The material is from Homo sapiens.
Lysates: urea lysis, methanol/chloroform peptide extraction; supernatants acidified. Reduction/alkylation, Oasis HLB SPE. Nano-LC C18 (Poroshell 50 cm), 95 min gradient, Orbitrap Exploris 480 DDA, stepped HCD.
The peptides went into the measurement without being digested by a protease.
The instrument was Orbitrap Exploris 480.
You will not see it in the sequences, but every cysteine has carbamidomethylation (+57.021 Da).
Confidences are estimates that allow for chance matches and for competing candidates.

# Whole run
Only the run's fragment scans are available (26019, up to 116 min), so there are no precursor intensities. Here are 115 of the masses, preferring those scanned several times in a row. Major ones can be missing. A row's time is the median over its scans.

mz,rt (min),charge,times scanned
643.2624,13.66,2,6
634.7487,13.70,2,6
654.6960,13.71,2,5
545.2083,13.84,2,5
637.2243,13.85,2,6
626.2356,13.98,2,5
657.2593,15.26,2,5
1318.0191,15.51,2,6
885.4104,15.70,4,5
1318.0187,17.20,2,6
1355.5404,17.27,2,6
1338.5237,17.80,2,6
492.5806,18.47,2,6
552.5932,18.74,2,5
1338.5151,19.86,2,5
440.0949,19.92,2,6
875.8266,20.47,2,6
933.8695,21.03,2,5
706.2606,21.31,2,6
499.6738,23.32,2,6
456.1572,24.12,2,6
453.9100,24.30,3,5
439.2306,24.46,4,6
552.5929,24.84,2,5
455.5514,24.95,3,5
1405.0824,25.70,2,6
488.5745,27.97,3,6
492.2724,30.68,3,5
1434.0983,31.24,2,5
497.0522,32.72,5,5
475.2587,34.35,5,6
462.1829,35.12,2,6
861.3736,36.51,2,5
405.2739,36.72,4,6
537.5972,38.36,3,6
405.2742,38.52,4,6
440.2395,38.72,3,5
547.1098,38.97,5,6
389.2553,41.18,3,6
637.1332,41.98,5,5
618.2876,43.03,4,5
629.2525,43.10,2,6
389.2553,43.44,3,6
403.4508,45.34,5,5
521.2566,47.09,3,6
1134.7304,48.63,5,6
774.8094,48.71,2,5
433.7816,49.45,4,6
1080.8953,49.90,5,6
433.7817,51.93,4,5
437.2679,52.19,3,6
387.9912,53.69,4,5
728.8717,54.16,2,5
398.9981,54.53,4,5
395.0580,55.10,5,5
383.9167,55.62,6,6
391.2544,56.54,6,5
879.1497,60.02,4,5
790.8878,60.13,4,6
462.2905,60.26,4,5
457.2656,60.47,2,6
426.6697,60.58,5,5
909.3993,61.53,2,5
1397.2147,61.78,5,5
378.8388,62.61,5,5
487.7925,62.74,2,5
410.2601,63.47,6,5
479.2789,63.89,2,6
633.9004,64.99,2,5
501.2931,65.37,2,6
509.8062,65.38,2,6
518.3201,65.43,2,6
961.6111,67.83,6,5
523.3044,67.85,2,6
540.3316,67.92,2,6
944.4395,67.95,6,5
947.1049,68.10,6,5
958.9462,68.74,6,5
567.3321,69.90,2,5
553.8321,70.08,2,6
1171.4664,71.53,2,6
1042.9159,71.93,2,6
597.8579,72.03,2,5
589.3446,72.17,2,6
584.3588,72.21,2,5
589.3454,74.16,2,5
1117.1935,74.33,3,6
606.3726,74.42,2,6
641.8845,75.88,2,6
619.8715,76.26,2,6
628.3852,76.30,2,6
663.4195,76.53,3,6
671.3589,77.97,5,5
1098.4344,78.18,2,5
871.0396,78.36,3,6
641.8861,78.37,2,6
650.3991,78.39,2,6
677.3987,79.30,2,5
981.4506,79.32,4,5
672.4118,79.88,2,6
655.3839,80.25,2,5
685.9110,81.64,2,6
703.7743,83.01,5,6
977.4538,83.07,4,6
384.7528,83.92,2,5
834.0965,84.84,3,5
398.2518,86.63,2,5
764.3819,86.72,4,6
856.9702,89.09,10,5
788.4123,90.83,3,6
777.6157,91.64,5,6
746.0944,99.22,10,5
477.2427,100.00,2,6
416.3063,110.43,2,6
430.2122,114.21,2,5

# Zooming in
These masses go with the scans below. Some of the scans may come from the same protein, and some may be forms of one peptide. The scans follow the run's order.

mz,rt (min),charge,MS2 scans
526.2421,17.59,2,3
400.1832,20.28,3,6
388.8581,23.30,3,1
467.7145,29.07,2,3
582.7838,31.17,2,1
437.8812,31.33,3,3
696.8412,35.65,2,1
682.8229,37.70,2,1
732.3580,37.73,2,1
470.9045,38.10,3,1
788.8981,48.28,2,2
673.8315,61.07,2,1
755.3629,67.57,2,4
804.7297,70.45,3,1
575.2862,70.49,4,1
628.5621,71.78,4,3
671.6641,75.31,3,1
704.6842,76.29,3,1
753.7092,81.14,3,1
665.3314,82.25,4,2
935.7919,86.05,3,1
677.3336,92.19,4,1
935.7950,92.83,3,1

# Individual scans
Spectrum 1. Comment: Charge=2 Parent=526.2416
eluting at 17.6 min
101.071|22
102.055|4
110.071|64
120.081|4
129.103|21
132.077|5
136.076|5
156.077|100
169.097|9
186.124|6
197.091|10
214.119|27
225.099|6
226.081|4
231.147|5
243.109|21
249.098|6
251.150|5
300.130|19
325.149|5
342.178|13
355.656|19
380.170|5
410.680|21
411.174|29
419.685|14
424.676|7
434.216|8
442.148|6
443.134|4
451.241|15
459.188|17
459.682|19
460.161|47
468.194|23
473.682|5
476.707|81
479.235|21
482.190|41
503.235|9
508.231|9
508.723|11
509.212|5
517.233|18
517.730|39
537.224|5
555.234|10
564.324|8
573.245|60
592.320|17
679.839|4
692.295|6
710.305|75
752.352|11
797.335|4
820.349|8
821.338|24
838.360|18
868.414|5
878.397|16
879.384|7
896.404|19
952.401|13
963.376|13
Shortlist: {"VNQHLCGSH": "very high, 99%"}
Source protein: Insulin (INS, P01308) (or a close relative)
Fragment annotation: y1 +H = 156.077, y2 +S = 243.109, y3 +G = 300.130, y4 +C = 460.161, y5 +L = 573.245, y6 +H = 710.305, y6²⁺ = 355.656, y7 +Q = 838.360, y7²⁺ = 419.685, y8 +N = 952.401, y8²⁺ = 476.707, b2 +VN = 214.119, b3 +Q = 342.178, b4 +H = 479.235, b5 +L = 592.320, b6 +C = 752.352, b8 +GS = 896.404, y2-H2O = 225.099, y4-H2O = 442.148, y5-H2O = 555.234, y6-H2O = 692.295, y7-H2O = 820.349, y7-NH3 = 821.338, y7-H2O²⁺ = 410.680, y7-NH3²⁺ = 411.174, y8-NH3²⁺ = 468.194, b2-NH3 = 197.091, b3-NH3 = 325.149, b8-H2O = 878.397, b8-NH3 = 879.384, a2 = 186.124, a4 = 451.241, a5 = 564.324, a8 = 868.414, parent-H2O²⁺ = 517.233, parent-NH3²⁺ = 517.730, internal HL = 251.150, internal NQH = 380.170, immonium Q = 101.071, immonium H = 110.071

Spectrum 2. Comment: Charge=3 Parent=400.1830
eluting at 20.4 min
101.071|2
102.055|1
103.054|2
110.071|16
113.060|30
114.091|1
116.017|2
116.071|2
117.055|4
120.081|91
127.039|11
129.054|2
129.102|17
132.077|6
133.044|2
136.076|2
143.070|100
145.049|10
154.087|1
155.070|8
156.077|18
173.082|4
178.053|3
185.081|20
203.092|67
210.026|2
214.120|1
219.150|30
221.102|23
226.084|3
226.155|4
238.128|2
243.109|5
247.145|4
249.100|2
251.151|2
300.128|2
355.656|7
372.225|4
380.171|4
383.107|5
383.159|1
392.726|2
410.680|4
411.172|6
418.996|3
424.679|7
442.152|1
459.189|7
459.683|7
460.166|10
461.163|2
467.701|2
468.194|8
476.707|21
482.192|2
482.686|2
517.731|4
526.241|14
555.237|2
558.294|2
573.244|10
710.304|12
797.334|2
Compared with scan 1, the neutral mass is about 147.06 Da heavier. Shared peaks include that scan's y1, y2, y3, y4, y5, y6, y6²⁺ and y8²⁺.
Shortlist: {"FVNQHLCGSH": "high, 90%"}
Source protein: Insulin (INS, P01308) (or a close relative)
Fragment annotation: y1 +H = 156.077, y2 +S = 243.109, y3 +G = 300.128, y4 +C = 460.166, y5 +L = 573.244, y6 +H = 710.304, y6²⁺ = 355.656, y8²⁺ +NQ = 476.707, y9²⁺ +V = 526.241, b2 +FV = 247.145, y4-H2O = 442.152, y5-H2O = 555.237, y7-H2O²⁺ = 410.680, y7-NH3²⁺ = 411.172, y8-H2O²⁺ = 467.701, y8-NH3²⁺ = 468.194, y9-NH3²⁺ = 517.731, a2 = 219.150, internal VN = 214.120, internal HL = 251.151, internal NQH = 380.171, immonium Q = 101.071, immonium H = 110.071, immonium F = 120.081, immonium C(cam) = 133.044

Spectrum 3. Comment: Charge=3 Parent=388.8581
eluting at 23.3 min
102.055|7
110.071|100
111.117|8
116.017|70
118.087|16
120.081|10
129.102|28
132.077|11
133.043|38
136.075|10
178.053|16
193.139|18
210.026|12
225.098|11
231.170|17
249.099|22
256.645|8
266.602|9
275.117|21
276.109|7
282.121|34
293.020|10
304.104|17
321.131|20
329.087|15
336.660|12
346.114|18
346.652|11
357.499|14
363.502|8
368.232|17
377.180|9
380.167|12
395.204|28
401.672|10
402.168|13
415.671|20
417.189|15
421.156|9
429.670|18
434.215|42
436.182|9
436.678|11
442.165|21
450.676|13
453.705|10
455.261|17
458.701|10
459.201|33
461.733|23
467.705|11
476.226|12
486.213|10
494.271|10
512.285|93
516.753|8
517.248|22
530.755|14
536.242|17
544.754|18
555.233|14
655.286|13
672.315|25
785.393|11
Shortlist: {"NQHLCGSHLV": "very high, 99%"}
Source protein: Insulin (INS, P01308) (or a close relative)
Fragment annotation: y1 +V = 118.087, y2 +L = 231.170, y3 +H = 368.232, y4 +S = 455.261, y5 +G = 512.285, y5²⁺ = 256.645, y6 +C = 672.315, y6²⁺ = 336.660, y7 +L = 785.393, y8²⁺ +H = 461.733, b3 +NQH = 380.167, b8²⁺ = 467.705, y5-H2O = 494.271, y9-H2O²⁺ = 516.753, y9-NH3²⁺ = 517.248, b2-H2O = 225.098, b4-NH3 = 476.226, b6-H2O²⁺ = 346.652, b8-H2O²⁺ = 458.701, internal GSH = 282.121, internal GSHL = 395.204, immonium H = 110.071, immonium C(cam) = 133.043

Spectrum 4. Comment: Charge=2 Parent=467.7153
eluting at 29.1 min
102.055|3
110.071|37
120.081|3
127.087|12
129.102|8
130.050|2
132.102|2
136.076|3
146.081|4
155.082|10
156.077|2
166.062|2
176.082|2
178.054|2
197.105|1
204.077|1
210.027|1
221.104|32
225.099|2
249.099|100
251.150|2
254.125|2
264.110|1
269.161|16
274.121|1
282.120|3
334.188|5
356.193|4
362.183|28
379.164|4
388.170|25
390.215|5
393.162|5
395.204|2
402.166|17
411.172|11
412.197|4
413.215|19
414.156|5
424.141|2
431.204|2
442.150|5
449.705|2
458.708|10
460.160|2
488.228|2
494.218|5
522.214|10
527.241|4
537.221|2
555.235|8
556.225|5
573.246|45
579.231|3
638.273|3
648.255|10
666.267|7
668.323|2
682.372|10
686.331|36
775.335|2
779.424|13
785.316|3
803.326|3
Shortlist: {"(-17.03)-QHLCGSHL": "very high, 99%"}
Source protein: Insulin (INS, P01308) (or a close relative)
Fragment annotation: y1 +L = 132.102, y2 +H = 269.161, y3 +S = 356.193, y4 +G = 413.215, y5 +C = 573.246, y6 +L = 686.331, y7²⁺ +H = 412.197, b2 +(-17.03)-QH = 249.099, b3 +L = 362.183, b4 +C = 522.214, b5 +G = 579.231, b6 +S = 666.267, b7 +H = 803.326, b7²⁺ = 402.166, y2-H2O = 251.150, y4-H2O = 395.204, y5-H2O = 555.235, y6-H2O = 668.323, b6-H2O = 648.255, b7-H2O = 785.316, b7-H2O²⁺ = 393.162, a2 = 221.104, a3 = 334.188, a4 = 494.218, a6 = 638.273, a7 = 775.335, parent-H2O²⁺ = 458.708, internal SH-CO = 197.105, internal SH = 225.099, internal GSH-H2O = 264.110, internal LC = 274.121, internal GSH = 282.120, internal CGSH = 442.150, immonium H = 110.071

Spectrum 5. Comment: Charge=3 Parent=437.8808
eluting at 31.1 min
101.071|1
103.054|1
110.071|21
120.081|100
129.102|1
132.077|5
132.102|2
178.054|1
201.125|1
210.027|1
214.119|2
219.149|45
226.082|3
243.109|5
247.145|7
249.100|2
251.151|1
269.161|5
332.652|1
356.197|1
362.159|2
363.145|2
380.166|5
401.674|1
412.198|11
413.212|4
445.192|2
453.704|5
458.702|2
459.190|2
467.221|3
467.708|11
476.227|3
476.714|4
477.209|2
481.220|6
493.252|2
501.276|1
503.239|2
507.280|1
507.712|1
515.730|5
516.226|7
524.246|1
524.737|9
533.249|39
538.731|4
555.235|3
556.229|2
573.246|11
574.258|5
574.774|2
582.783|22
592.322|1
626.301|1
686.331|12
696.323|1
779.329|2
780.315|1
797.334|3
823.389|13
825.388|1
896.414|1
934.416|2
Against scan 2, this peptide measures about 113.09 Da heavier. Shared peaks include that scan's b2. Moved by the same mass: scan 2's y2 to 356.197 (y3 here), y3 to 413.212 (y4 here), y4 to 573.246 (y5 here), y5 to 686.331 (y6 here), y6 to 823.389 (y7 here).
Shortlist: {"FVNQHLCGSHL": "very high, 99%"}
Source protein: Insulin (INS, P01308) (or a close relative)
Fragment annotation: y1 +L = 132.102, y2 +H = 269.161, y3 +S = 356.197, y4 +G = 413.212, y5 +C = 573.246, y6 +L = 686.331, y7 +H = 823.389, y7²⁺ = 412.198, y8²⁺ +Q = 476.227, y9²⁺ +N = 533.249, y10²⁺ +V = 582.783, b2 +FV = 247.145, b5 +NQH = 626.301, y2-H2O = 251.151, y5-H2O = 555.235, y8-NH3 = 934.416, y8-H2O²⁺ = 467.221, y9-H2O²⁺ = 524.246, y9-NH3²⁺ = 524.737, a2 = 219.149, internal VN = 214.119, internal NQ = 243.109, internal NQH = 380.166, internal NQHL = 493.252, immonium Q = 101.071, immonium H = 110.071, immonium F = 120.081

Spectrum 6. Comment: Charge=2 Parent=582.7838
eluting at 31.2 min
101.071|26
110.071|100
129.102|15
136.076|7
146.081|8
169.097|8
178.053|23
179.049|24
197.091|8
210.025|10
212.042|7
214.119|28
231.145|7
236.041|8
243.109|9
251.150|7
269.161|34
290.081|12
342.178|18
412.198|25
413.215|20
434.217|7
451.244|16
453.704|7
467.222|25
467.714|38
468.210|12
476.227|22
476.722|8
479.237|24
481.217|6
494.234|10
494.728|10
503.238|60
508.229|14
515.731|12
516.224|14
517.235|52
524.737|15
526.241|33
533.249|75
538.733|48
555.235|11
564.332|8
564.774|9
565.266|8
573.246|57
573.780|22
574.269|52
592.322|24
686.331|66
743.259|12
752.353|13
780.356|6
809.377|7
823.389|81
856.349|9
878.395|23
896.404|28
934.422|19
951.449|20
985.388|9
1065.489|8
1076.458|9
Relative to scan 1, this peptide measures about 113.08 Da heavier. Recurring here: that scan's b2, b3, b4, b5, b6 and b8. Shifted by that mass: that scan's y1 to 269.161 (y2 here), y3 to 413.215 (y4 here), y4 to 573.246 (y5 here), y5 to 686.331 (y6 here), y6 to 823.389 (y7 here).
Shortlist: {"VNQHLCGSHL": "very high, 99%"}
Source protein: Insulin (INS, P01308) (or a close relative)
Fragment annotation: y2 +HL = 269.161, y4 +GS = 413.215, y5 +C = 573.246, y6 +L = 686.331, y7 +H = 823.389, y7²⁺ = 412.198, y8 +Q = 951.449, y8²⁺ = 476.227, y9 +N = 1065.489, y9²⁺ = 533.249, b2 +VN = 214.119, b3 +Q = 342.178, b4 +H = 479.237, b5 +L = 592.322, b6 +C = 752.353, b7 +G = 809.377, b8 +S = 896.404, b9²⁺ +H = 517.235, y2-H2O = 251.150, y5-H2O = 555.235, y8-NH3 = 934.422, y8-H2O²⁺ = 467.222, y8-NH3²⁺ = 467.714, y9-NH3²⁺ = 524.737, b2-NH3 = 197.091, b8-H2O = 878.395, b9-H2O²⁺ = 508.229, a4 = 451.244, parent-H2O²⁺ = 573.780, parent-NH3²⁺ = 574.269, internal NQ = 243.109, immonium Q = 101.071, immonium H = 110.071

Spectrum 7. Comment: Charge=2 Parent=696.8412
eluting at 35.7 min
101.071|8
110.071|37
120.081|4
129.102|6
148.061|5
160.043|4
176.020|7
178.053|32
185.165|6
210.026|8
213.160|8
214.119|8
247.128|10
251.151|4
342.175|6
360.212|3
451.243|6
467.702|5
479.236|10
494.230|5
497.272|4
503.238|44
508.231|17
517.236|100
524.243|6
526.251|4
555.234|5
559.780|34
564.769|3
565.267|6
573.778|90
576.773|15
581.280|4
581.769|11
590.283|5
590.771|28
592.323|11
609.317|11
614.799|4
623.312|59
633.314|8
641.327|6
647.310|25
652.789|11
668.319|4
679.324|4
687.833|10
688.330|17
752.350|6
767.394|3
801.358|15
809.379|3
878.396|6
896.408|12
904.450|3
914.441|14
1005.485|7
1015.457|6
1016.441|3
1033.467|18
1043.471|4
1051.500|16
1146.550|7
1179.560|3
Against scan 6, this peptide measures about 228.11 Da heavier. Recurring here: scan 6's b2, b3, b4, b5, b6, b7, b8 and b9²⁺. Shifted by that mass: that scan's y2 to 497.272 (y4 here), y4 to 641.327 (y6 here), y5 to 801.358 (y7 here), y6 to 914.441 (y8 here), y7 to 1051.500 (y9 here).
Shortlist: {"VNQHLCGSHLVE": "very high, 99%"}
Source protein: Insulin (INS, P01308) (or a close relative)
Fragment annotation: y1 +E = 148.061, y2 +V = 247.128, y3 +L = 360.212, y4 +H = 497.272, y6 +GS = 641.327, y7 +C = 801.358, y8 +L = 914.441, y9 +H = 1051.500, y9²⁺ = 526.251, y10 +Q = 1179.560, y10²⁺ = 590.283, y11²⁺ +N = 647.310, b2 +VN = 214.119, b3 +Q = 342.175, b4 +H = 479.236, b5 +L = 592.323, b6 +C = 752.350, b7 +G = 809.379, b8 +S = 896.408, b9 +H = 1033.467, b9²⁺ = 517.236, b10 +L = 1146.550, b10²⁺ = 573.778, b11²⁺ +V = 623.312, y10-H2O²⁺ = 581.280, y10-NH3²⁺ = 581.769, b8-H2O = 878.396, b9-H2O = 1015.457, b9-NH3 = 1016.441, b9-H2O²⁺ = 508.231, b10-H2O²⁺ = 564.769, b10-NH3²⁺ = 565.267, b11-NH3²⁺ = 614.799, a4 = 451.243, parent-H2O²⁺ = 687.833, parent-NH3²⁺ = 688.330, internal LV-CO = 185.165, internal LV = 213.160, internal HL = 251.151, immonium Q = 101.071, immonium H = 110.071

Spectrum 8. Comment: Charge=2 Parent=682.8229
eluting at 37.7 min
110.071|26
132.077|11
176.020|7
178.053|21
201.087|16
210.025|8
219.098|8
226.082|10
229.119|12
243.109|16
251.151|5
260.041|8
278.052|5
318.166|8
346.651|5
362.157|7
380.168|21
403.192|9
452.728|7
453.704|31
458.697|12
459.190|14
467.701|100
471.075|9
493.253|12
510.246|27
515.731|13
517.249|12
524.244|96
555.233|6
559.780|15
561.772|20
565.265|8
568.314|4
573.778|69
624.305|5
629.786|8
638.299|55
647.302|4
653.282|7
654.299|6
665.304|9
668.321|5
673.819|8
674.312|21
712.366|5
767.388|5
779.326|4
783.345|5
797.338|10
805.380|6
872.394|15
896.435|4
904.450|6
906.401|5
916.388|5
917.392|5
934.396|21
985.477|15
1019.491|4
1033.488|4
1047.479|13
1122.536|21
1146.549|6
Against scan 3, this peptide measures about 200.08 Da heavier. Shared peaks include scan 3's b3 and b8²⁺. Moved by the same mass: scan 3's y1 to 318.166 (y3 here), y3 to 568.314 (y5 here), y5 to 712.366 (y7 here), y6 to 872.394 (y8 here), y7 to 985.477 (y9 here).
Shortlist: {"NQHLCGSHLVEA": "very high, 99%"}
Source protein: Insulin (INS, P01308) (or a close relative)
Fragment annotation: y2 +EA = 219.098, y3 +V = 318.166, y5 +HL = 568.314, y7 +GS = 712.366, y8 +C = 872.394, y9 +L = 985.477, y10 +H = 1122.536, y10²⁺ = 561.772, b2 +NQ = 243.109, b3 +H = 380.168, b4 +L = 493.253, b5 +C = 653.282, b7 +GS = 797.338, b8 +H = 934.396, b8²⁺ = 467.701, b9 +L = 1047.479, b9²⁺ = 524.244, b10 +V = 1146.549, b10²⁺ = 573.778, b11²⁺ +E = 638.299, y2-H2O = 201.087, b2-NH3 = 226.082, b3-H2O = 362.157, b6-H2O²⁺ = 346.651, b7-H2O = 779.326, b8-H2O = 916.388, b8-H2O²⁺ = 458.697, b8-NH3²⁺ = 459.190, b9-NH3²⁺ = 515.731, b10-NH3²⁺ = 565.265, b11-NH3²⁺ = 629.786, a8 = 906.401, a9 = 1019.491, parent-H2O²⁺ = 673.819, parent-NH3²⁺ = 674.312, internal VE = 229.119, internal HL = 251.151, immonium H = 110.071, b8-H2O+i = 917.392

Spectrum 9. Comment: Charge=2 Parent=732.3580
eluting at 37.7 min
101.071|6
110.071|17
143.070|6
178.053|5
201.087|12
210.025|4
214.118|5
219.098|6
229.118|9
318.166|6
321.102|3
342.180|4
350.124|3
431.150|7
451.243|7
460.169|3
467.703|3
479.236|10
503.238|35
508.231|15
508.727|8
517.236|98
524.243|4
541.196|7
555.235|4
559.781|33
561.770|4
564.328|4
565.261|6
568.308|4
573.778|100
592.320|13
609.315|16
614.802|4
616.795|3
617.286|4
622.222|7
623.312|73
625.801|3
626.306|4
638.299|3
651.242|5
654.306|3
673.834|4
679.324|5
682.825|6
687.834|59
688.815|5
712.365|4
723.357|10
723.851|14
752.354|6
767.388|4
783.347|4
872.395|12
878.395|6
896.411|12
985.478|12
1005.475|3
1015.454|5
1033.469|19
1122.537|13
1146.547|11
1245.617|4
Compared with scan 7, the neutral mass is about 71.03 Da heavier. The peaks in common include that scan's b5, b6, b8, b9, b9²⁺, b10, b10²⁺ and b11²⁺. Moved by the same mass: scan 7's y1 to 219.098 (y2 here), y2 to 318.166 (y3 here), y4 to 568.308 (y5 here), y6 to 712.365 (y7 here), y7 to 872.395 (y8 here).
Shortlist: {"VNQHLCGSHLVEA": "very high, 99%"}
Source protein: Insulin (INS, P01308) (or a close relative)
Fragment annotation: y2 +EA = 219.098, y3 +V = 318.166, y5 +HL = 568.308, y7 +GS = 712.365, y8 +C = 872.395, y9 +L = 985.478, y10 +H = 1122.537, y10²⁺ = 561.770, y11²⁺ +Q = 625.801, y12²⁺ +N = 682.825, b2 +VN = 214.118, b3 +Q = 342.180, b4 +H = 479.236, b5 +L = 592.320, b6 +C = 752.354, b8 +GS = 896.411, b9 +H = 1033.469, b9²⁺ = 517.236, b10 +L = 1146.547, b10²⁺ = 573.778, b11 +V = 1245.617, b11²⁺ = 623.312, b12²⁺ +E = 687.834, y2-H2O = 201.087, y11-H2O²⁺ = 616.795, y11-NH3²⁺ = 617.286, b8-H2O = 878.395, b9-H2O = 1015.454, b9-H2O²⁺ = 508.231, b9-NH3²⁺ = 508.727, b10-NH3²⁺ = 565.261, b11-NH3²⁺ = 614.802, b12-NH3²⁺ = 679.324, a4 = 451.243, a5 = 564.328, a9 = 1005.475, parent-H2O²⁺ = 723.357, parent-NH3²⁺ = 723.851, internal VE = 229.118, immonium Q = 101.071, immonium H = 110.071, y11²⁺+i = 626.306

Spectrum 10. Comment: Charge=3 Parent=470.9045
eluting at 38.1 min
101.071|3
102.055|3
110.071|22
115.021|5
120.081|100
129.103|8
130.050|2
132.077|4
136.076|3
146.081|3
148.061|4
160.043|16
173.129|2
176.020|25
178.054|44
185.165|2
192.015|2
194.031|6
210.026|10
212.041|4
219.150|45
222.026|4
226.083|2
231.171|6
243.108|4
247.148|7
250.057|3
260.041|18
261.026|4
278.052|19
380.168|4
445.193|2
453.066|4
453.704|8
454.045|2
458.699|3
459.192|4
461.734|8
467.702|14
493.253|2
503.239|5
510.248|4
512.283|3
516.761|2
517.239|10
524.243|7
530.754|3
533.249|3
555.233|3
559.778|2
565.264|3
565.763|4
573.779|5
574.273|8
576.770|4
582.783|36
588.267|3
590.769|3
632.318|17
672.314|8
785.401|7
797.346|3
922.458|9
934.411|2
Relative to scan 5, this peptide measures about 99.07 Da heavier. The peaks in common include that scan's b2. Shifted by that mass: scan 5's y1 to 231.171 (y2 here), y4 to 512.283 (y5 here), y5 to 672.314 (y6 here), y6 to 785.401 (y7 here), y7 to 922.458 (y8 here).
Shortlist: {"FVNQHLCGSHLV": "very high, 99%"}
Source protein: Insulin (INS, P01308) (or a close relative)
Fragment annotation: y2 +LV = 231.171, y5 +GSH = 512.283, y6 +C = 672.314, y7 +L = 785.401, y8 +H = 922.458, y8²⁺ = 461.734, y10²⁺ +NQ = 582.783, y11²⁺ +V = 632.318, b2 +FV = 247.148, b10²⁺ = 590.769, y9-H2O²⁺ = 516.761, y10-H2O²⁺ = 573.779, y10-NH3²⁺ = 574.273, a2 = 219.150, internal NQ = 243.108, internal NQH = 380.168, internal NQHL = 493.253, immonium Q = 101.071, immonium H = 110.071, immonium F = 120.081

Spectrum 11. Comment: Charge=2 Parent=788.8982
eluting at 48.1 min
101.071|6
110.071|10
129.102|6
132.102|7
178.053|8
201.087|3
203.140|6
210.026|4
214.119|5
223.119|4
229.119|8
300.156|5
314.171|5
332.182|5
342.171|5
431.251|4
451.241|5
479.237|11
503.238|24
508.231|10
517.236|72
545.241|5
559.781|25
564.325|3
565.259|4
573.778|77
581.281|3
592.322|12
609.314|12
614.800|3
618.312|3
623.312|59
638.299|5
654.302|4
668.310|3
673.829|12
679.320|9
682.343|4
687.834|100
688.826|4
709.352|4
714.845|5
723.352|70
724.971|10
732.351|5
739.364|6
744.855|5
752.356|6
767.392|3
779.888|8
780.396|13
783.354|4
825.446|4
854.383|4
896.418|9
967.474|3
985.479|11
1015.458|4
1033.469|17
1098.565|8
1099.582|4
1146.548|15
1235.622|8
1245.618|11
Against scan 9, the neutral mass is about 113.08 Da heavier. Recurring here: scan 9's b6, b9, b9²⁺, b10, b10²⁺, b11, b11²⁺ and b12²⁺. Moved by the same mass: that scan's y2 to 332.182 (y3 here), y3 to 431.251 (y4 here), y7 to 825.446 (y8 here), y8 to 985.479 (y9 here), y9 to 1098.565 (y10 here).
Shortlist: {"VNQHLCGSHLVEAL": "very high, 99%"}
Source protein: Insulin (INS, P01308) (or a close relative)
Fragment annotation: y1 +L = 132.102, y2 +A = 203.140, y3 +E = 332.182, y4 +V = 431.251, y8 = 825.446, y9 +C = 985.479, y10 +L = 1098.565, y11 +H = 1235.622, y11²⁺ = 618.312, y12²⁺ +Q = 682.343, y13²⁺ +N = 739.364, b2 +VN = 214.119, b4 +QH = 479.237, b5 +L = 592.322, b6 +C = 752.356, b9 +GSH = 1033.469, b9²⁺ = 517.236, b10 +L = 1146.548, b10²⁺ = 573.778, b11 +V = 1245.618, b11²⁺ = 623.312, b12²⁺ +E = 687.834, b13²⁺ +A = 723.352, y3-H2O = 314.171, y9-H2O = 967.474, y11-H2O²⁺ = 609.314, y12-NH3²⁺ = 673.829, b9-H2O = 1015.458, b9-H2O²⁺ = 508.231, b10-NH3²⁺ = 565.259, b11-NH3²⁺ = 614.800, b12-NH3²⁺ = 679.320, b13-NH3²⁺ = 714.845, a4 = 451.241, a5 = 564.325, parent-H2O²⁺ = 779.888, internal EA = 201.087, internal VE = 229.119, internal VEA = 300.156, immonium Q = 101.071, immonium H = 110.071, parent-H2O²⁺+i = 780.396

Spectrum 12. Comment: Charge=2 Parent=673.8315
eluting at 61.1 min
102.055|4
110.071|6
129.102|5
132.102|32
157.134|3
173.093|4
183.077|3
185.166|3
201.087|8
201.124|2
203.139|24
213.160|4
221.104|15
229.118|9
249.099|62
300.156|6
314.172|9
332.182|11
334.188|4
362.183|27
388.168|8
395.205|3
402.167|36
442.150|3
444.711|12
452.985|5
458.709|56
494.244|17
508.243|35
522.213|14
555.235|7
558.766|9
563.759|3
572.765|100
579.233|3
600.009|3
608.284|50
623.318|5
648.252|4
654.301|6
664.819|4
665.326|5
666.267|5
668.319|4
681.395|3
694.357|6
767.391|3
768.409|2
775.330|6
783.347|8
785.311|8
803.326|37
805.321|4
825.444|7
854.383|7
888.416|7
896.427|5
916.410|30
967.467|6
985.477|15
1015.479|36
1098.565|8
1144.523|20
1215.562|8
Against scan 4, the neutral mass is about 412.23 Da heavier. Recurring here: that scan's b2, b3, b4, b5, b6, b7, b7²⁺ and y1. Moved by the same mass: that scan's y2 to 681.395 (y6 here), y4 to 825.444 (y8 here), y5 to 985.477 (y9 here), y6 to 1098.565 (y10 here).
Shortlist: {"(-17.03)-QHLCGSHLVEAL": "very high, 99%"}
Source protein: Insulin (INS, P01308) (or a close relative)
Fragment annotation: y1 +L = 132.102, y2 +A = 203.139, y3 +E = 332.182, y6 +HLV = 681.395, y8 +GS = 825.444, y9 +C = 985.477, y10 +L = 1098.565, b2 +(-17.03)-QH = 249.099, b3 +L = 362.183, b4 +C = 522.213, b5 +G = 579.233, b6 +S = 666.267, b7 +H = 803.326, b7²⁺ = 402.167, b8 +L = 916.410, b8²⁺ = 458.709, b9 +V = 1015.479, b9²⁺ = 508.243, b10 +E = 1144.523, b10²⁺ = 572.765, b11 +A = 1215.562, b11²⁺ = 608.284, y3-H2O = 314.172, y9-H2O = 967.467, b6-H2O = 648.252, b7-H2O = 785.311, b10-H2O²⁺ = 563.759, a2 = 221.104, a3 = 334.188, a7 = 775.330, a8 = 888.416, parent-H2O²⁺ = 664.819, internal EA-CO = 173.093, internal EA-H2O = 183.077, internal LV-CO = 185.166, internal EA = 201.087, internal VE-CO = 201.124, internal LV = 213.160, internal VE = 229.118, internal VEA = 300.156, internal GSHL = 395.205, internal CGSH = 442.150, immonium E = 102.055, immonium H = 110.071, parent-H2O²⁺+i = 665.326

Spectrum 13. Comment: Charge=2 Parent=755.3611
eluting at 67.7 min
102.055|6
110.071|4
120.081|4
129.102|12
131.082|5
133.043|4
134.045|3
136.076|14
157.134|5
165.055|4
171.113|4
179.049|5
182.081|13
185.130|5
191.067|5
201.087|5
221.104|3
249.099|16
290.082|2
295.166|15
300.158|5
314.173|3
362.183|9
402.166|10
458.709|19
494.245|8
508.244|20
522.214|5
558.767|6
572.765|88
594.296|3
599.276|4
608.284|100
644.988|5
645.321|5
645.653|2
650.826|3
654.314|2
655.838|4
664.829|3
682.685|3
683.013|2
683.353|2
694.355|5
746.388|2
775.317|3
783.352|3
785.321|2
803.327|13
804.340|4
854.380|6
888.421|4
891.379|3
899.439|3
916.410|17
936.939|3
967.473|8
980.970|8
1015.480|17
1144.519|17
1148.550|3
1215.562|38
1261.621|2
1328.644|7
Relative to scan 12, the neutral mass is about 163.06 Da heavier. Recurring here: that scan's b8, b8²⁺, b9, b9²⁺, b10, b10²⁺, b11 and b11²⁺. Shifted by that mass: scan 12's y1 to 295.166 (y2 here), y9 to 1148.550 (y10 here), y10 to 1261.621 (y11 here).
Shortlist: {"(-17.03)-QHLCGSHLVEALY": "very high, 99%"}
Source protein: Insulin (INS, P01308) (or a close relative)
Fragment annotation: y1 +Y = 182.081, y2 +L = 295.166, y10 = 1148.550, y11 +L = 1261.621, b2 +(-17.03)-QH = 249.099, b3 +L = 362.183, b4 +C = 522.214, b7 +GSH = 803.327, b7²⁺ = 402.166, b8 +L = 916.410, b8²⁺ = 458.709, b9 +V = 1015.480, b9²⁺ = 508.244, b10 +E = 1144.519, b10²⁺ = 572.765, b11 +A = 1215.562, b11²⁺ = 608.284, b12 +L = 1328.644, b12²⁺ = 664.829, b7-H2O = 785.321, b11-H2O²⁺ = 599.276, a2 = 221.104, a8 = 888.421, internal AL-CO = 157.134, internal AL = 185.130, internal EA = 201.087, internal VEA = 300.158, internal EAL = 314.173, immonium E = 102.055, immonium H = 110.071, immonium C(cam) = 133.043, immonium Y = 136.076

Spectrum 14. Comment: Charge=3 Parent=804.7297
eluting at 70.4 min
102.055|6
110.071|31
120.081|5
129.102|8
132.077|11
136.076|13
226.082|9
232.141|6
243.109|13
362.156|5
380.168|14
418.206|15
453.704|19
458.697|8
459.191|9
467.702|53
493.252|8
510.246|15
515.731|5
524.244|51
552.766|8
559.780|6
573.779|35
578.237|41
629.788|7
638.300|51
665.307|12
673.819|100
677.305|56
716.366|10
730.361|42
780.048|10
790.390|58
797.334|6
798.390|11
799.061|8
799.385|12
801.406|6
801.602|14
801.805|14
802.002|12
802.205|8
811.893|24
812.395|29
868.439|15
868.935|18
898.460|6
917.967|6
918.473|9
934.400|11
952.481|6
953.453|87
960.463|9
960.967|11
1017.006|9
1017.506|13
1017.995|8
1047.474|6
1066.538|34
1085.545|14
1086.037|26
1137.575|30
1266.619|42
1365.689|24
Compared with scan 8, the neutral mass is about 1047.54 Da heavier. Shared peaks include scan 8's b4, b7, b8, b8²⁺, b9, b9²⁺, b10²⁺ and b11²⁺. Moved by the same mass: scan 8's y2 to 1266.619 (y11 here), y3 to 1365.689 (y12 here).
Shortlist: {"NQHLCGSHLVEALYLVCGERG": "high, 90%"}
Source protein: Insulin (INS, P01308) (or a close relative)
Fragment annotation: y2 +RG = 232.141, y4 +GE = 418.206, y5 +C = 578.237, y6 +V = 677.305, y7 +L = 790.390, y8 +Y = 953.453, y9 +L = 1066.538, y10 +A = 1137.575, y11 +E = 1266.619, y12 +V = 1365.689, y17²⁺ = 960.463, y18²⁺ +L = 1017.006, b2 +NQ = 243.109, b3 +H = 380.168, b4 +L = 493.252, b7 +CGS = 797.334, b8 +H = 934.400, b8²⁺ = 467.702, b9 +L = 1047.474, b9²⁺ = 524.244, b10²⁺ +V = 573.779, b11²⁺ +E = 638.300, b12²⁺ +A = 673.819, b13²⁺ +L = 730.361, b14²⁺ +Y = 811.893, b15²⁺ +L = 868.439, b16²⁺ +V = 917.967, b2-NH3 = 226.082, b3-H2O = 362.156, b8-H2O²⁺ = 458.697, b8-NH3²⁺ = 459.191, b9-NH3²⁺ = 515.731, b11-NH3²⁺ = 629.788, b12-NH3²⁺ = 665.307, immonium E = 102.055, immonium H = 110.071, immonium Y = 136.076, b14²⁺+i = 812.395, b15²⁺+i = 868.935, b16²⁺+i = 918.473, y17²⁺+i = 960.967, y18²⁺+i = 1017.506

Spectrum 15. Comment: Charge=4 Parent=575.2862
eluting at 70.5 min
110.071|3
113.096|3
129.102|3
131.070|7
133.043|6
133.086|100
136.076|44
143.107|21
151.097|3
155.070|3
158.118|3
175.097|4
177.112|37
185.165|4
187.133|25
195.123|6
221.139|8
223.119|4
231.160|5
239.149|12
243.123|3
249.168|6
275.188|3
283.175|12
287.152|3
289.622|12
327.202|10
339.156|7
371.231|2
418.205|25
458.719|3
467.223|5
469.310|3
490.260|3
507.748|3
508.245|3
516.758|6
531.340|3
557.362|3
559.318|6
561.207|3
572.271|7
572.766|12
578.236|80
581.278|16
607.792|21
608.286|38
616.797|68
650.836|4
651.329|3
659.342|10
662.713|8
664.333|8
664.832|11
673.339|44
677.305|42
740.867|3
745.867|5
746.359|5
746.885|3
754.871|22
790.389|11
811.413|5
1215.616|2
Relative to scan 14, the neutral mass is about 114.05 Da lighter. The peaks in common include that scan's y4, y5, y6 and y7. Shifted by that mass, divided by the ion's charge: that scan's b9²⁺ to 467.223 (b8²⁺ here), b10²⁺ to 516.758 (b9²⁺ here), b11²⁺ to 581.278 (b10²⁺ here), b12²⁺ to 616.797 (b11²⁺ here), b13²⁺ to 673.339 (b12²⁺ here).
Shortlist: {"QHLCGSHLVEALYLVCGERG": "high, 90%"}
Source protein: Insulin (INS, P01308) (or a close relative)
Fragment annotation: y4 = 418.205, y5 +C = 578.236, y5²⁺ = 289.622, y6 +V = 677.305, y6²⁺ = 339.156, y7 +L = 790.389, b8²⁺ = 467.223, b9²⁺ +V = 516.758, b10²⁺ +E = 581.278, b11²⁺ +A = 616.797, b12²⁺ +L = 673.339, b13²⁺ +Y = 754.871, b14²⁺ +L = 811.413, y5-NH3 = 561.207, b9-H2O²⁺ = 507.748, b9-NH3²⁺ = 508.245, b10-H2O²⁺ = 572.271, b10-NH3²⁺ = 572.766, b11-H2O²⁺ = 607.792, b11-NH3²⁺ = 608.286, b12-H2O²⁺ = 664.333, b12-NH3²⁺ = 664.832, b13-H2O²⁺ = 745.867, b13-NH3²⁺ = 746.359, immonium H = 110.071, immonium C(cam) = 133.043, immonium Y = 136.076

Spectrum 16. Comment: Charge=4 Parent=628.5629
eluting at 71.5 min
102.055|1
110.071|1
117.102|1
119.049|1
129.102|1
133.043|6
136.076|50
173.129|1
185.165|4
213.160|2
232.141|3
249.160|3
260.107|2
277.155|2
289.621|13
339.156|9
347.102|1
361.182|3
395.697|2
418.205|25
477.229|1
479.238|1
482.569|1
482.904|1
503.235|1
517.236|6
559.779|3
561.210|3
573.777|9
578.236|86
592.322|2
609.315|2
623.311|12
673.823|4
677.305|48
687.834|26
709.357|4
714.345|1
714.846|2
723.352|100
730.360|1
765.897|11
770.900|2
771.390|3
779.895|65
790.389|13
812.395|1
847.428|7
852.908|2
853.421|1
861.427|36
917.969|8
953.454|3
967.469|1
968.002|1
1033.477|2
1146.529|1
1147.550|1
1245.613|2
Relative to scan 14, this peptide measures about 99.06 Da heavier. Shared peaks include scan 14's y2, y4, y5, y6, y7 and y8. Moved by the same mass, divided by the ion's charge: scan 14's b4 to 592.322 (b5 here), b8²⁺ to 517.236 (b9²⁺ here), b9²⁺ to 573.777 (b10²⁺ here), b10²⁺ to 623.311 (b11²⁺ here), b11²⁺ to 687.834 (b12²⁺ here).
Shortlist: {"VNQHLCGSHLVEALYLVCGERG": "very high, 99%"}
Source protein: Insulin (INS, P01308) (or a close relative)
Fragment annotation: y2 +RG = 232.141, y3 +E = 361.182, y4 +G = 418.205, y5 +C = 578.236, y5²⁺ = 289.621, y6 +V = 677.305, y6²⁺ = 339.156, y7 +L = 790.389, y7²⁺ = 395.697, y8 +Y = 953.454, y8²⁺ = 477.229, b4 = 479.238, b5 +L = 592.322, b9²⁺ = 517.236, b10²⁺ +L = 573.777, b11 +V = 1245.613, b11²⁺ = 623.311, b12²⁺ +E = 687.834, b13²⁺ +A = 723.352, b13³⁺ = 482.569, b14²⁺ +L = 779.895, b15²⁺ +Y = 861.427, b16²⁺ +L = 917.969, y5-NH3 = 561.210, b13-H2O²⁺ = 714.345, b13-NH3²⁺ = 714.846, b15-NH3²⁺ = 852.908, internal LV-CO = 185.165, internal LV = 213.160, internal LY-CO = 249.160, internal VC = 260.107, internal LY = 277.155, internal CGE = 347.102, immonium E = 102.055, immonium H = 110.071, immonium C(cam) = 133.043, immonium Y = 136.076, b13³⁺+i = 482.904

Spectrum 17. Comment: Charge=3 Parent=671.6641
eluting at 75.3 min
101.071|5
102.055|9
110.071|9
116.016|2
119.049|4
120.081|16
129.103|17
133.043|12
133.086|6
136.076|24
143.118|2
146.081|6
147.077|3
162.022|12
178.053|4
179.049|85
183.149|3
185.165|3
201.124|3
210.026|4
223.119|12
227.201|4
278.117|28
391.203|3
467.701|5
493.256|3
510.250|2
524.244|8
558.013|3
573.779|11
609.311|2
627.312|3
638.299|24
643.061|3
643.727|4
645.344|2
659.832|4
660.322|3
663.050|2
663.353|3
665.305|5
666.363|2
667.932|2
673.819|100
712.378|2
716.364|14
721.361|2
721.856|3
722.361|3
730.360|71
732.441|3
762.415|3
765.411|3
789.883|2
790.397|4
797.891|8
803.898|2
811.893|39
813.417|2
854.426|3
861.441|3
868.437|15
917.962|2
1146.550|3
Against scan 14, this peptide measures about 399.20 Da lighter. Recurring here: that scan's b9²⁺, b10²⁺, b11²⁺, b12²⁺, b13²⁺, b14²⁺, b15²⁺ and b16²⁺. Moved by the same mass: that scan's y7 to 391.203 (y3 here).
Shortlist: {"NQHLCGSHLVEALYLVC": "very high, 99%"}
Source protein: Insulin (INS, P01308) (or a close relative)
Fragment annotation: y1 +C = 179.049, y2 +V = 278.117, y3 +L = 391.203, b4 = 493.256, b8²⁺ = 467.701, b9²⁺ +L = 524.244, b10 +V = 1146.550, b10²⁺ = 573.779, b11²⁺ +E = 638.299, b12²⁺ +A = 673.819, b13²⁺ +L = 730.360, b14²⁺ +Y = 811.893, b15²⁺ +L = 868.437, b16²⁺ +V = 917.962, b12-NH3²⁺ = 665.305, b13-H2O²⁺ = 721.361, immonium Q = 101.071, immonium E = 102.055, immonium H = 110.071, immonium C(cam) = 133.043, immonium Y = 136.076

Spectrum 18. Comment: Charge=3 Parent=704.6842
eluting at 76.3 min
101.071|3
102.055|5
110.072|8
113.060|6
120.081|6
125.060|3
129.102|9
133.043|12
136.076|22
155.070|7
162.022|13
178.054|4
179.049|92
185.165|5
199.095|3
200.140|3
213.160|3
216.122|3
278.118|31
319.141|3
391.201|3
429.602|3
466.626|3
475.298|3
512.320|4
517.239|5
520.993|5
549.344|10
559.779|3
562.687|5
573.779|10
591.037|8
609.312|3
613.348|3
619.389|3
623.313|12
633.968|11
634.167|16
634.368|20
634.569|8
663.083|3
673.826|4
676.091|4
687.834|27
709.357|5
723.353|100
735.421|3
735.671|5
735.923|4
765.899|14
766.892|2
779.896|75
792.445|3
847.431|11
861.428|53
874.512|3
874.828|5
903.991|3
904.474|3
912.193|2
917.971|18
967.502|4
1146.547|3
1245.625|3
Relative to scan 17, this peptide measures about 99.06 Da heavier. Recurring here: scan 17's y1, y2 and y3. Shifted by that mass, divided by the ion's charge: that scan's b8²⁺ to 517.239 (b9²⁺ here), b9²⁺ to 573.779 (b10²⁺ here), b10 to 1245.625 (b11 here), b10²⁺ to 623.313 (b11²⁺ here), b11²⁺ to 687.834 (b12²⁺ here).
Shortlist: {"VNQHLCGSHLVEALYLVC": "very high, 99%"}
Source protein: Insulin (INS, P01308) (or a close relative)
Fragment annotation: y1 +C = 179.049, y2 +V = 278.118, y3 +L = 391.201, b9²⁺ = 517.239, b10 +L = 1146.547, b10²⁺ = 573.779, b11 +V = 1245.625, b11²⁺ = 623.313, b12²⁺ +E = 687.834, b13²⁺ +A = 723.353, b14²⁺ +L = 779.896, b15²⁺ +Y = 861.428, b16²⁺ +L = 917.971, b17²⁺ +V = 967.502, internal LV-CO = 185.165, internal LV = 213.160, immonium Q = 101.071, immonium E = 102.055, immonium H = 110.072, immonium C(cam) = 133.043, immonium Y = 136.076

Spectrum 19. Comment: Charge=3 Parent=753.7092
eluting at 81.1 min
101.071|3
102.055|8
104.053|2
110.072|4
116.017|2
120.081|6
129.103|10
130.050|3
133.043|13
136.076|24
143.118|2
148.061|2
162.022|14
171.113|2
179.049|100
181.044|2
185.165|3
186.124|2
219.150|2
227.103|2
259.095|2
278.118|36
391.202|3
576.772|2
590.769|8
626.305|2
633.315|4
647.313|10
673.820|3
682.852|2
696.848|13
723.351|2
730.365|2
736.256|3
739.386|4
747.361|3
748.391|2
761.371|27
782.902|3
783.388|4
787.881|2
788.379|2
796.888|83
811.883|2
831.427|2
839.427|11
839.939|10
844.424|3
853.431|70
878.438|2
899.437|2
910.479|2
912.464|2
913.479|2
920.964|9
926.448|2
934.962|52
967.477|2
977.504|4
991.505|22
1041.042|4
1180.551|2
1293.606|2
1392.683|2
Against scan 18, this peptide measures about 147.08 Da heavier. Recurring here: that scan's y1, y2 and y3. Moved by the same mass, divided by the ion's charge: scan 18's b9²⁺ to 590.769 (b10²⁺ here), b10²⁺ to 647.313 (b11²⁺ here), b11 to 1392.683 (b12 here), b11²⁺ to 696.848 (b12²⁺ here), b12²⁺ to 761.371 (b13²⁺ here).
Shortlist: {"FVNQHLCGSHLVEALYLVC": "very high, 99%"}
Source protein: Insulin (INS, P01308) (or a close relative)
Fragment annotation: y1 +C = 179.049, y2 +V = 278.118, y3 +L = 391.202, b5 = 626.305, b6 +L = 739.386, b10²⁺ = 590.769, b11²⁺ +L = 647.313, b12 +V = 1392.683, b12²⁺ = 696.848, b13²⁺ +E = 761.371, b14²⁺ +A = 796.888, b15²⁺ +L = 853.431, b16²⁺ +Y = 934.962, b17²⁺ +L = 991.505, b18²⁺ +V = 1041.042, b14-H2O²⁺ = 787.881, b14-NH3²⁺ = 788.379, b15-H2O²⁺ = 844.424, b16-NH3²⁺ = 926.448, a2 = 219.150, immonium Q = 101.071, immonium E = 102.055, immonium H = 110.072, immonium F = 120.081, immonium C(cam) = 133.043, immonium Y = 136.076

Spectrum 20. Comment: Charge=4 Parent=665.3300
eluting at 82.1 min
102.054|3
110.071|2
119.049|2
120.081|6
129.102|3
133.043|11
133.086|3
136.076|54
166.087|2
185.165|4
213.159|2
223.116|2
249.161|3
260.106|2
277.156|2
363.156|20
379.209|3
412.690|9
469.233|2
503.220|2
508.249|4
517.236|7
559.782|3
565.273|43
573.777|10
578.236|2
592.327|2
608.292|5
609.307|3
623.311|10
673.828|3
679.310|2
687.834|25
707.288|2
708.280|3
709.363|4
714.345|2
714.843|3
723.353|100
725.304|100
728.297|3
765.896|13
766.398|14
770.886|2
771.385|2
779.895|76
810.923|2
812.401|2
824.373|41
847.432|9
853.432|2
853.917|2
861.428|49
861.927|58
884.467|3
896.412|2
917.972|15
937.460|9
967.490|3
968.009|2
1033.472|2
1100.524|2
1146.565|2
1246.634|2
Relative to scan 16, the neutral mass is about 147.07 Da heavier. The peaks in common include scan 16's b9²⁺, b10²⁺, b11²⁺, b12²⁺, b13²⁺, b14²⁺, b15²⁺ and b16²⁺. Shifted by that mass, divided by the ion's charge: scan 16's y2 to 379.209 (y3 here), y3 to 508.249 (y4 here), y4 to 565.273 (y5 here), y5 to 725.304 (y6 here), y5²⁺ to 363.156 (y6²⁺ here).
Shortlist: {"VNQHLCGSHLVEALYLVCGERGF": "very high, 99%"}
Source protein: Insulin (INS, P01308) (or a close relative)
Fragment annotation: y1 +F = 166.087, y3 +RG = 379.209, y4 +E = 508.249, y5 +G = 565.273, y6 +C = 725.304, y6²⁺ = 363.156, y7 +V = 824.373, y7²⁺ = 412.690, y8 +L = 937.460, y8²⁺ = 469.233, y9 +Y = 1100.524, b5 = 592.327, b8 +CGS = 896.412, b9 +H = 1033.472, b9²⁺ = 517.236, b10²⁺ +L = 573.777, b11²⁺ +V = 623.311, b12²⁺ +E = 687.834, b13²⁺ +A = 723.353, b14²⁺ +L = 779.895, b15²⁺ +Y = 861.428, b16²⁺ +L = 917.972, y6-H2O = 707.288, y6-NH3 = 708.280, b13-H2O²⁺ = 714.345, b13-NH3²⁺ = 714.843, b14-H2O²⁺ = 770.886, b14-NH3²⁺ = 771.385, internal LV-CO = 185.165, internal LV = 213.159, internal LY-CO = 249.161, internal VC = 260.106, internal LY = 277.156, immonium E = 102.054, immonium H = 110.071, immonium F = 120.081, immonium C(cam) = 133.043, immonium Y = 136.076, b15²⁺+i = 861.927

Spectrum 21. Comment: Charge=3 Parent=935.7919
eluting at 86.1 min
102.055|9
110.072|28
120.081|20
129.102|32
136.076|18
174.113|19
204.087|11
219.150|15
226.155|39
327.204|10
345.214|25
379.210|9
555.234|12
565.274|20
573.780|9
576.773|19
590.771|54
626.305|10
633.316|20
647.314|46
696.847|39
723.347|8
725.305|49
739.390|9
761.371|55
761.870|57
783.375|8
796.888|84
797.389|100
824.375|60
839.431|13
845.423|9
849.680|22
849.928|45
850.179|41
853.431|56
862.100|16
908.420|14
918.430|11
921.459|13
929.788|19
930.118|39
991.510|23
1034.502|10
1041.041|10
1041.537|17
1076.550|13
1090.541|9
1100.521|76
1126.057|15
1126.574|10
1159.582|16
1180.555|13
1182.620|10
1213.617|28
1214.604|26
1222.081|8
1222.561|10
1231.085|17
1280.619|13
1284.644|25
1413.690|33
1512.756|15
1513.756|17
Against scan 20, this peptide measures about 147.06 Da heavier. Shared peaks include that scan's y3, y5, y6, y7 and y9. Shifted by that mass, divided by the ion's charge: scan 20's b5 to 739.390 (b6 here), b9²⁺ to 590.771 (b10²⁺ here), b10²⁺ to 647.314 (b11²⁺ here), b11²⁺ to 696.847 (b12²⁺ here), b12²⁺ to 761.371 (b13²⁺ here).
Shortlist: {"FVNQHLCGSHLVEALYLVCGERGF": "very high, 99%"}
Source protein: Insulin (INS, P01308) (or a close relative)
Fragment annotation: y3 +RGF = 379.210, y5 +GE = 565.274, y6 +C = 725.305, y7 +V = 824.375, y9 +YL = 1100.521, y10 +L = 1213.617, y11 +A = 1284.644, y12 +E = 1413.690, y13 +V = 1512.756, y19²⁺ = 1090.541, b5 = 626.305, b6 +L = 739.390, b10²⁺ = 590.771, b11²⁺ +L = 647.314, b12²⁺ +V = 696.847, b13²⁺ +E = 761.371, b14²⁺ +A = 796.888, b15²⁺ +L = 853.431, b17²⁺ +YL = 991.510, b18²⁺ +V = 1041.041, a2 = 219.150, parent-H2O³⁺ = 929.788, parent-NH3³⁺ = 930.118, immonium E = 102.055, immonium H = 110.072, immonium F = 120.081, immonium Y = 136.076, b13²⁺+i = 761.870, b14²⁺+i = 797.389, b18²⁺+i = 1041.537, y13+i = 1513.756

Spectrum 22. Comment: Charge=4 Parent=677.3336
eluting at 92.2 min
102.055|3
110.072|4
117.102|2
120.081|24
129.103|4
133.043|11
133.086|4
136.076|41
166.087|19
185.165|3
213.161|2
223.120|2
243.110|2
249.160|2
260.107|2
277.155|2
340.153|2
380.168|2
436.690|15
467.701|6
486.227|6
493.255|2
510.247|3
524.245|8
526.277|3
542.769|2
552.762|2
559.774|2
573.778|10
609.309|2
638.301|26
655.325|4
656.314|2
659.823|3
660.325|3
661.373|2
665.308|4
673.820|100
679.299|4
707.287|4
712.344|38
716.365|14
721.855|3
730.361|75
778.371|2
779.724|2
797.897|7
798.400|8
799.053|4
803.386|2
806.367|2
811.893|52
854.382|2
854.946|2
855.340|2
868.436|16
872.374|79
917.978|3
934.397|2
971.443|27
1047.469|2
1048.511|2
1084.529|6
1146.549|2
Against scan 14, the neutral mass is about 294.14 Da heavier. The peaks in common include that scan's b9²⁺, b10²⁺, b11²⁺, b12²⁺, b13²⁺, b14²⁺, b15²⁺ and b16²⁺. Shifted by that mass: that scan's y2 to 526.277 (y4 here), y4 to 712.344 (y6 here), y5 to 872.374 (y7 here), y6 to 971.443 (y8 here), y7 to 1084.529 (y9 here).
Shortlist: {"NQHLCGSHLVEALYLVCGERGFF": "very high, 99%"}
Source protein: Insulin (INS, P01308) (or a close relative)
Fragment annotation: y1 +F = 166.087, y4 +RGF = 526.277, y5 +E = 655.325, y6 +G = 712.344, y7 +C = 872.374, y7²⁺ = 436.690, y8 +V = 971.443, y8²⁺ = 486.227, y9 +L = 1084.529, y9²⁺ = 542.769, y12²⁺ +ALY = 716.365, b2 +NQ = 243.110, b3 +H = 380.168, b4 +L = 493.255, b8 = 934.397, b8²⁺ = 467.701, b9 +L = 1047.469, b9²⁺ = 524.245, b10 +V = 1146.549, b10²⁺ = 573.778, b11²⁺ +E = 638.301, b12²⁺ +A = 673.820, b13²⁺ +L = 730.361, b14²⁺ +Y = 811.893, b15²⁺ +L = 868.436, b16²⁺ +V = 917.978, b20³⁺ = 779.724, y7-NH3 = 855.340, b12-NH3²⁺ = 665.308, b13-NH3²⁺ = 721.855, b14-NH3²⁺ = 803.386, internal LV-CO = 185.165, internal LV = 213.161, internal LY-CO = 249.160, internal VC = 260.107, internal LY = 277.155, immonium E = 102.055, immonium H = 110.072, immonium F = 120.081, immonium C(cam) = 133.043, immonium Y = 136.076

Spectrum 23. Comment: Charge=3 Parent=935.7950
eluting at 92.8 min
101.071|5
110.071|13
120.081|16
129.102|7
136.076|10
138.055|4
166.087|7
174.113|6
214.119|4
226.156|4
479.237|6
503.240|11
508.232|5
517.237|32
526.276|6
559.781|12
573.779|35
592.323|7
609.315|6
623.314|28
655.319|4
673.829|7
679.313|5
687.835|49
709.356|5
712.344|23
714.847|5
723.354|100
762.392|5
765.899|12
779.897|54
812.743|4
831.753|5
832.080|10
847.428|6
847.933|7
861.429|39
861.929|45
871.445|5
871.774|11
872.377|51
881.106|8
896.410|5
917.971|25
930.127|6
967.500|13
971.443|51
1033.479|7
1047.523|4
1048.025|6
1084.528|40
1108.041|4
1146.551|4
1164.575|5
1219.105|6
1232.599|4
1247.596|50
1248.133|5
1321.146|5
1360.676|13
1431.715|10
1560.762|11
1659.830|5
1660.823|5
Compared with scan 22, this peptide measures about 99.06 Da heavier. The peaks in common include that scan's y1, y4, y5, y6, y7, y8 and y9. Moved by the same mass, divided by the ion's charge: that scan's b3 to 479.237 (b4 here), b4 to 592.323 (b5 here), b8²⁺ to 517.237 (b9²⁺ here), b9 to 1146.551 (b10 here), b9²⁺ to 573.779 (b10²⁺ here).
Shortlist: {"VNQHLCGSHLVEALYLVCGERGFF": "very high, 99%"}
Source protein: Insulin (INS, P01308) (or a close relative)
Fragment annotation: y1 +F = 166.087, y4 +RGF = 526.276, y5 +E = 655.319, y6 +G = 712.344, y7 +C = 872.377, y8 +V = 971.443, y9 +L = 1084.528, y10 +Y = 1247.596, y11 +L = 1360.676, y12 +A = 1431.715, y13 +E = 1560.762, y14 +V = 1659.830, y21²⁺ = 1232.599, b2 +VN = 214.119, b4 +QH = 479.237, b5 +L = 592.323, b8 +CGS = 896.410, b9²⁺ +H = 517.237, b10 +L = 1146.551, b10²⁺ = 573.779, b11²⁺ +V = 623.314, b12²⁺ +E = 687.835, b13²⁺ +A = 723.354, b14²⁺ +L = 779.897, b15²⁺ +Y = 861.429, b16²⁺ +L = 917.971, b17²⁺ +V = 967.500, b18²⁺ +C = 1047.523, b9-H2O²⁺ = 508.232, b13-NH3²⁺ = 714.847, parent-NH3³⁺ = 930.127, immonium Q = 101.071, immonium H = 110.071, immonium F = 120.081, immonium Y = 136.076, b15²⁺+i = 861.929, b18²⁺+i = 1048.025, y14+i = 1660.823

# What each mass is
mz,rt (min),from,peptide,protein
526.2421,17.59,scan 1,VNQHLCGSH,INS (or a close relative)
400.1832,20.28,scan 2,FVNQHLCGSH,INS (or a close relative)
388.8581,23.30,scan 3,NQHLCGSHLV,INS (or a close relative)
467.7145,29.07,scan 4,(-17.03)-QHLCGSHL,INS (or a close relative)
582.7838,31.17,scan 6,VNQHLCGSHL,INS (or a close relative)
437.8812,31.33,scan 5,FVNQHLCGSHL,INS (or a close relative)
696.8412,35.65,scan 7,VNQHLCGSHLVE,INS (or a close relative)
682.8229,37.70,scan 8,NQHLCGSHLVEA,INS (or a close relative)
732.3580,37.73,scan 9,VNQHLCGSHLVEA,INS (or a close relative)
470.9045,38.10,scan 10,FVNQHLCGSHLV,INS (or a close relative)
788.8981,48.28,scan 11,VNQHLCGSHLVEAL,INS (or a close relative)
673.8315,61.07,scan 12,(-17.03)-QHLCGSHLVEAL,INS (or a close relative)
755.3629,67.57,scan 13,(-17.03)-QHLCGSHLVEALY,INS (or a close relative)
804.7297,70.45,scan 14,NQHLCGSHLVEALYLVCGERG,INS (or a close relative)
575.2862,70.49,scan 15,QHLCGSHLVEALYLVCGERG,INS (or a close relative)
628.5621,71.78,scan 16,VNQHLCGSHLVEALYLVCGERG,INS (or a close relative)
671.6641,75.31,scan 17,NQHLCGSHLVEALYLVC,INS (or a close relative)
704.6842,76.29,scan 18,VNQHLCGSHLVEALYLVC,INS (or a close relative)
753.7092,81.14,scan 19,FVNQHLCGSHLVEALYLVC,INS (or a close relative)
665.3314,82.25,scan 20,VNQHLCGSHLVEALYLVCGERGF,INS (or a close relative)
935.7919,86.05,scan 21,FVNQHLCGSHLVEALYLVCGERGF,INS (or a close relative)
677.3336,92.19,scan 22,NQHLCGSHLVEALYLVCGERGFF,INS (or a close relative)
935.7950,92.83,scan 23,VNQHLCGSHLVEALYLVCGERGFF,INS (or a close relative)

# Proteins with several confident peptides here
- Scans 1, 2, 3, 4, 5, 6, 7, 8, 9, 10, 11, 12, 13, 14, 15, 16, 17, 18, 19, 20, 21, 22 and 23: 23 peptides of Insulin (INS, P01308). These scans cover residues 25-49 of its 110 residues. Each could also come from a close relative.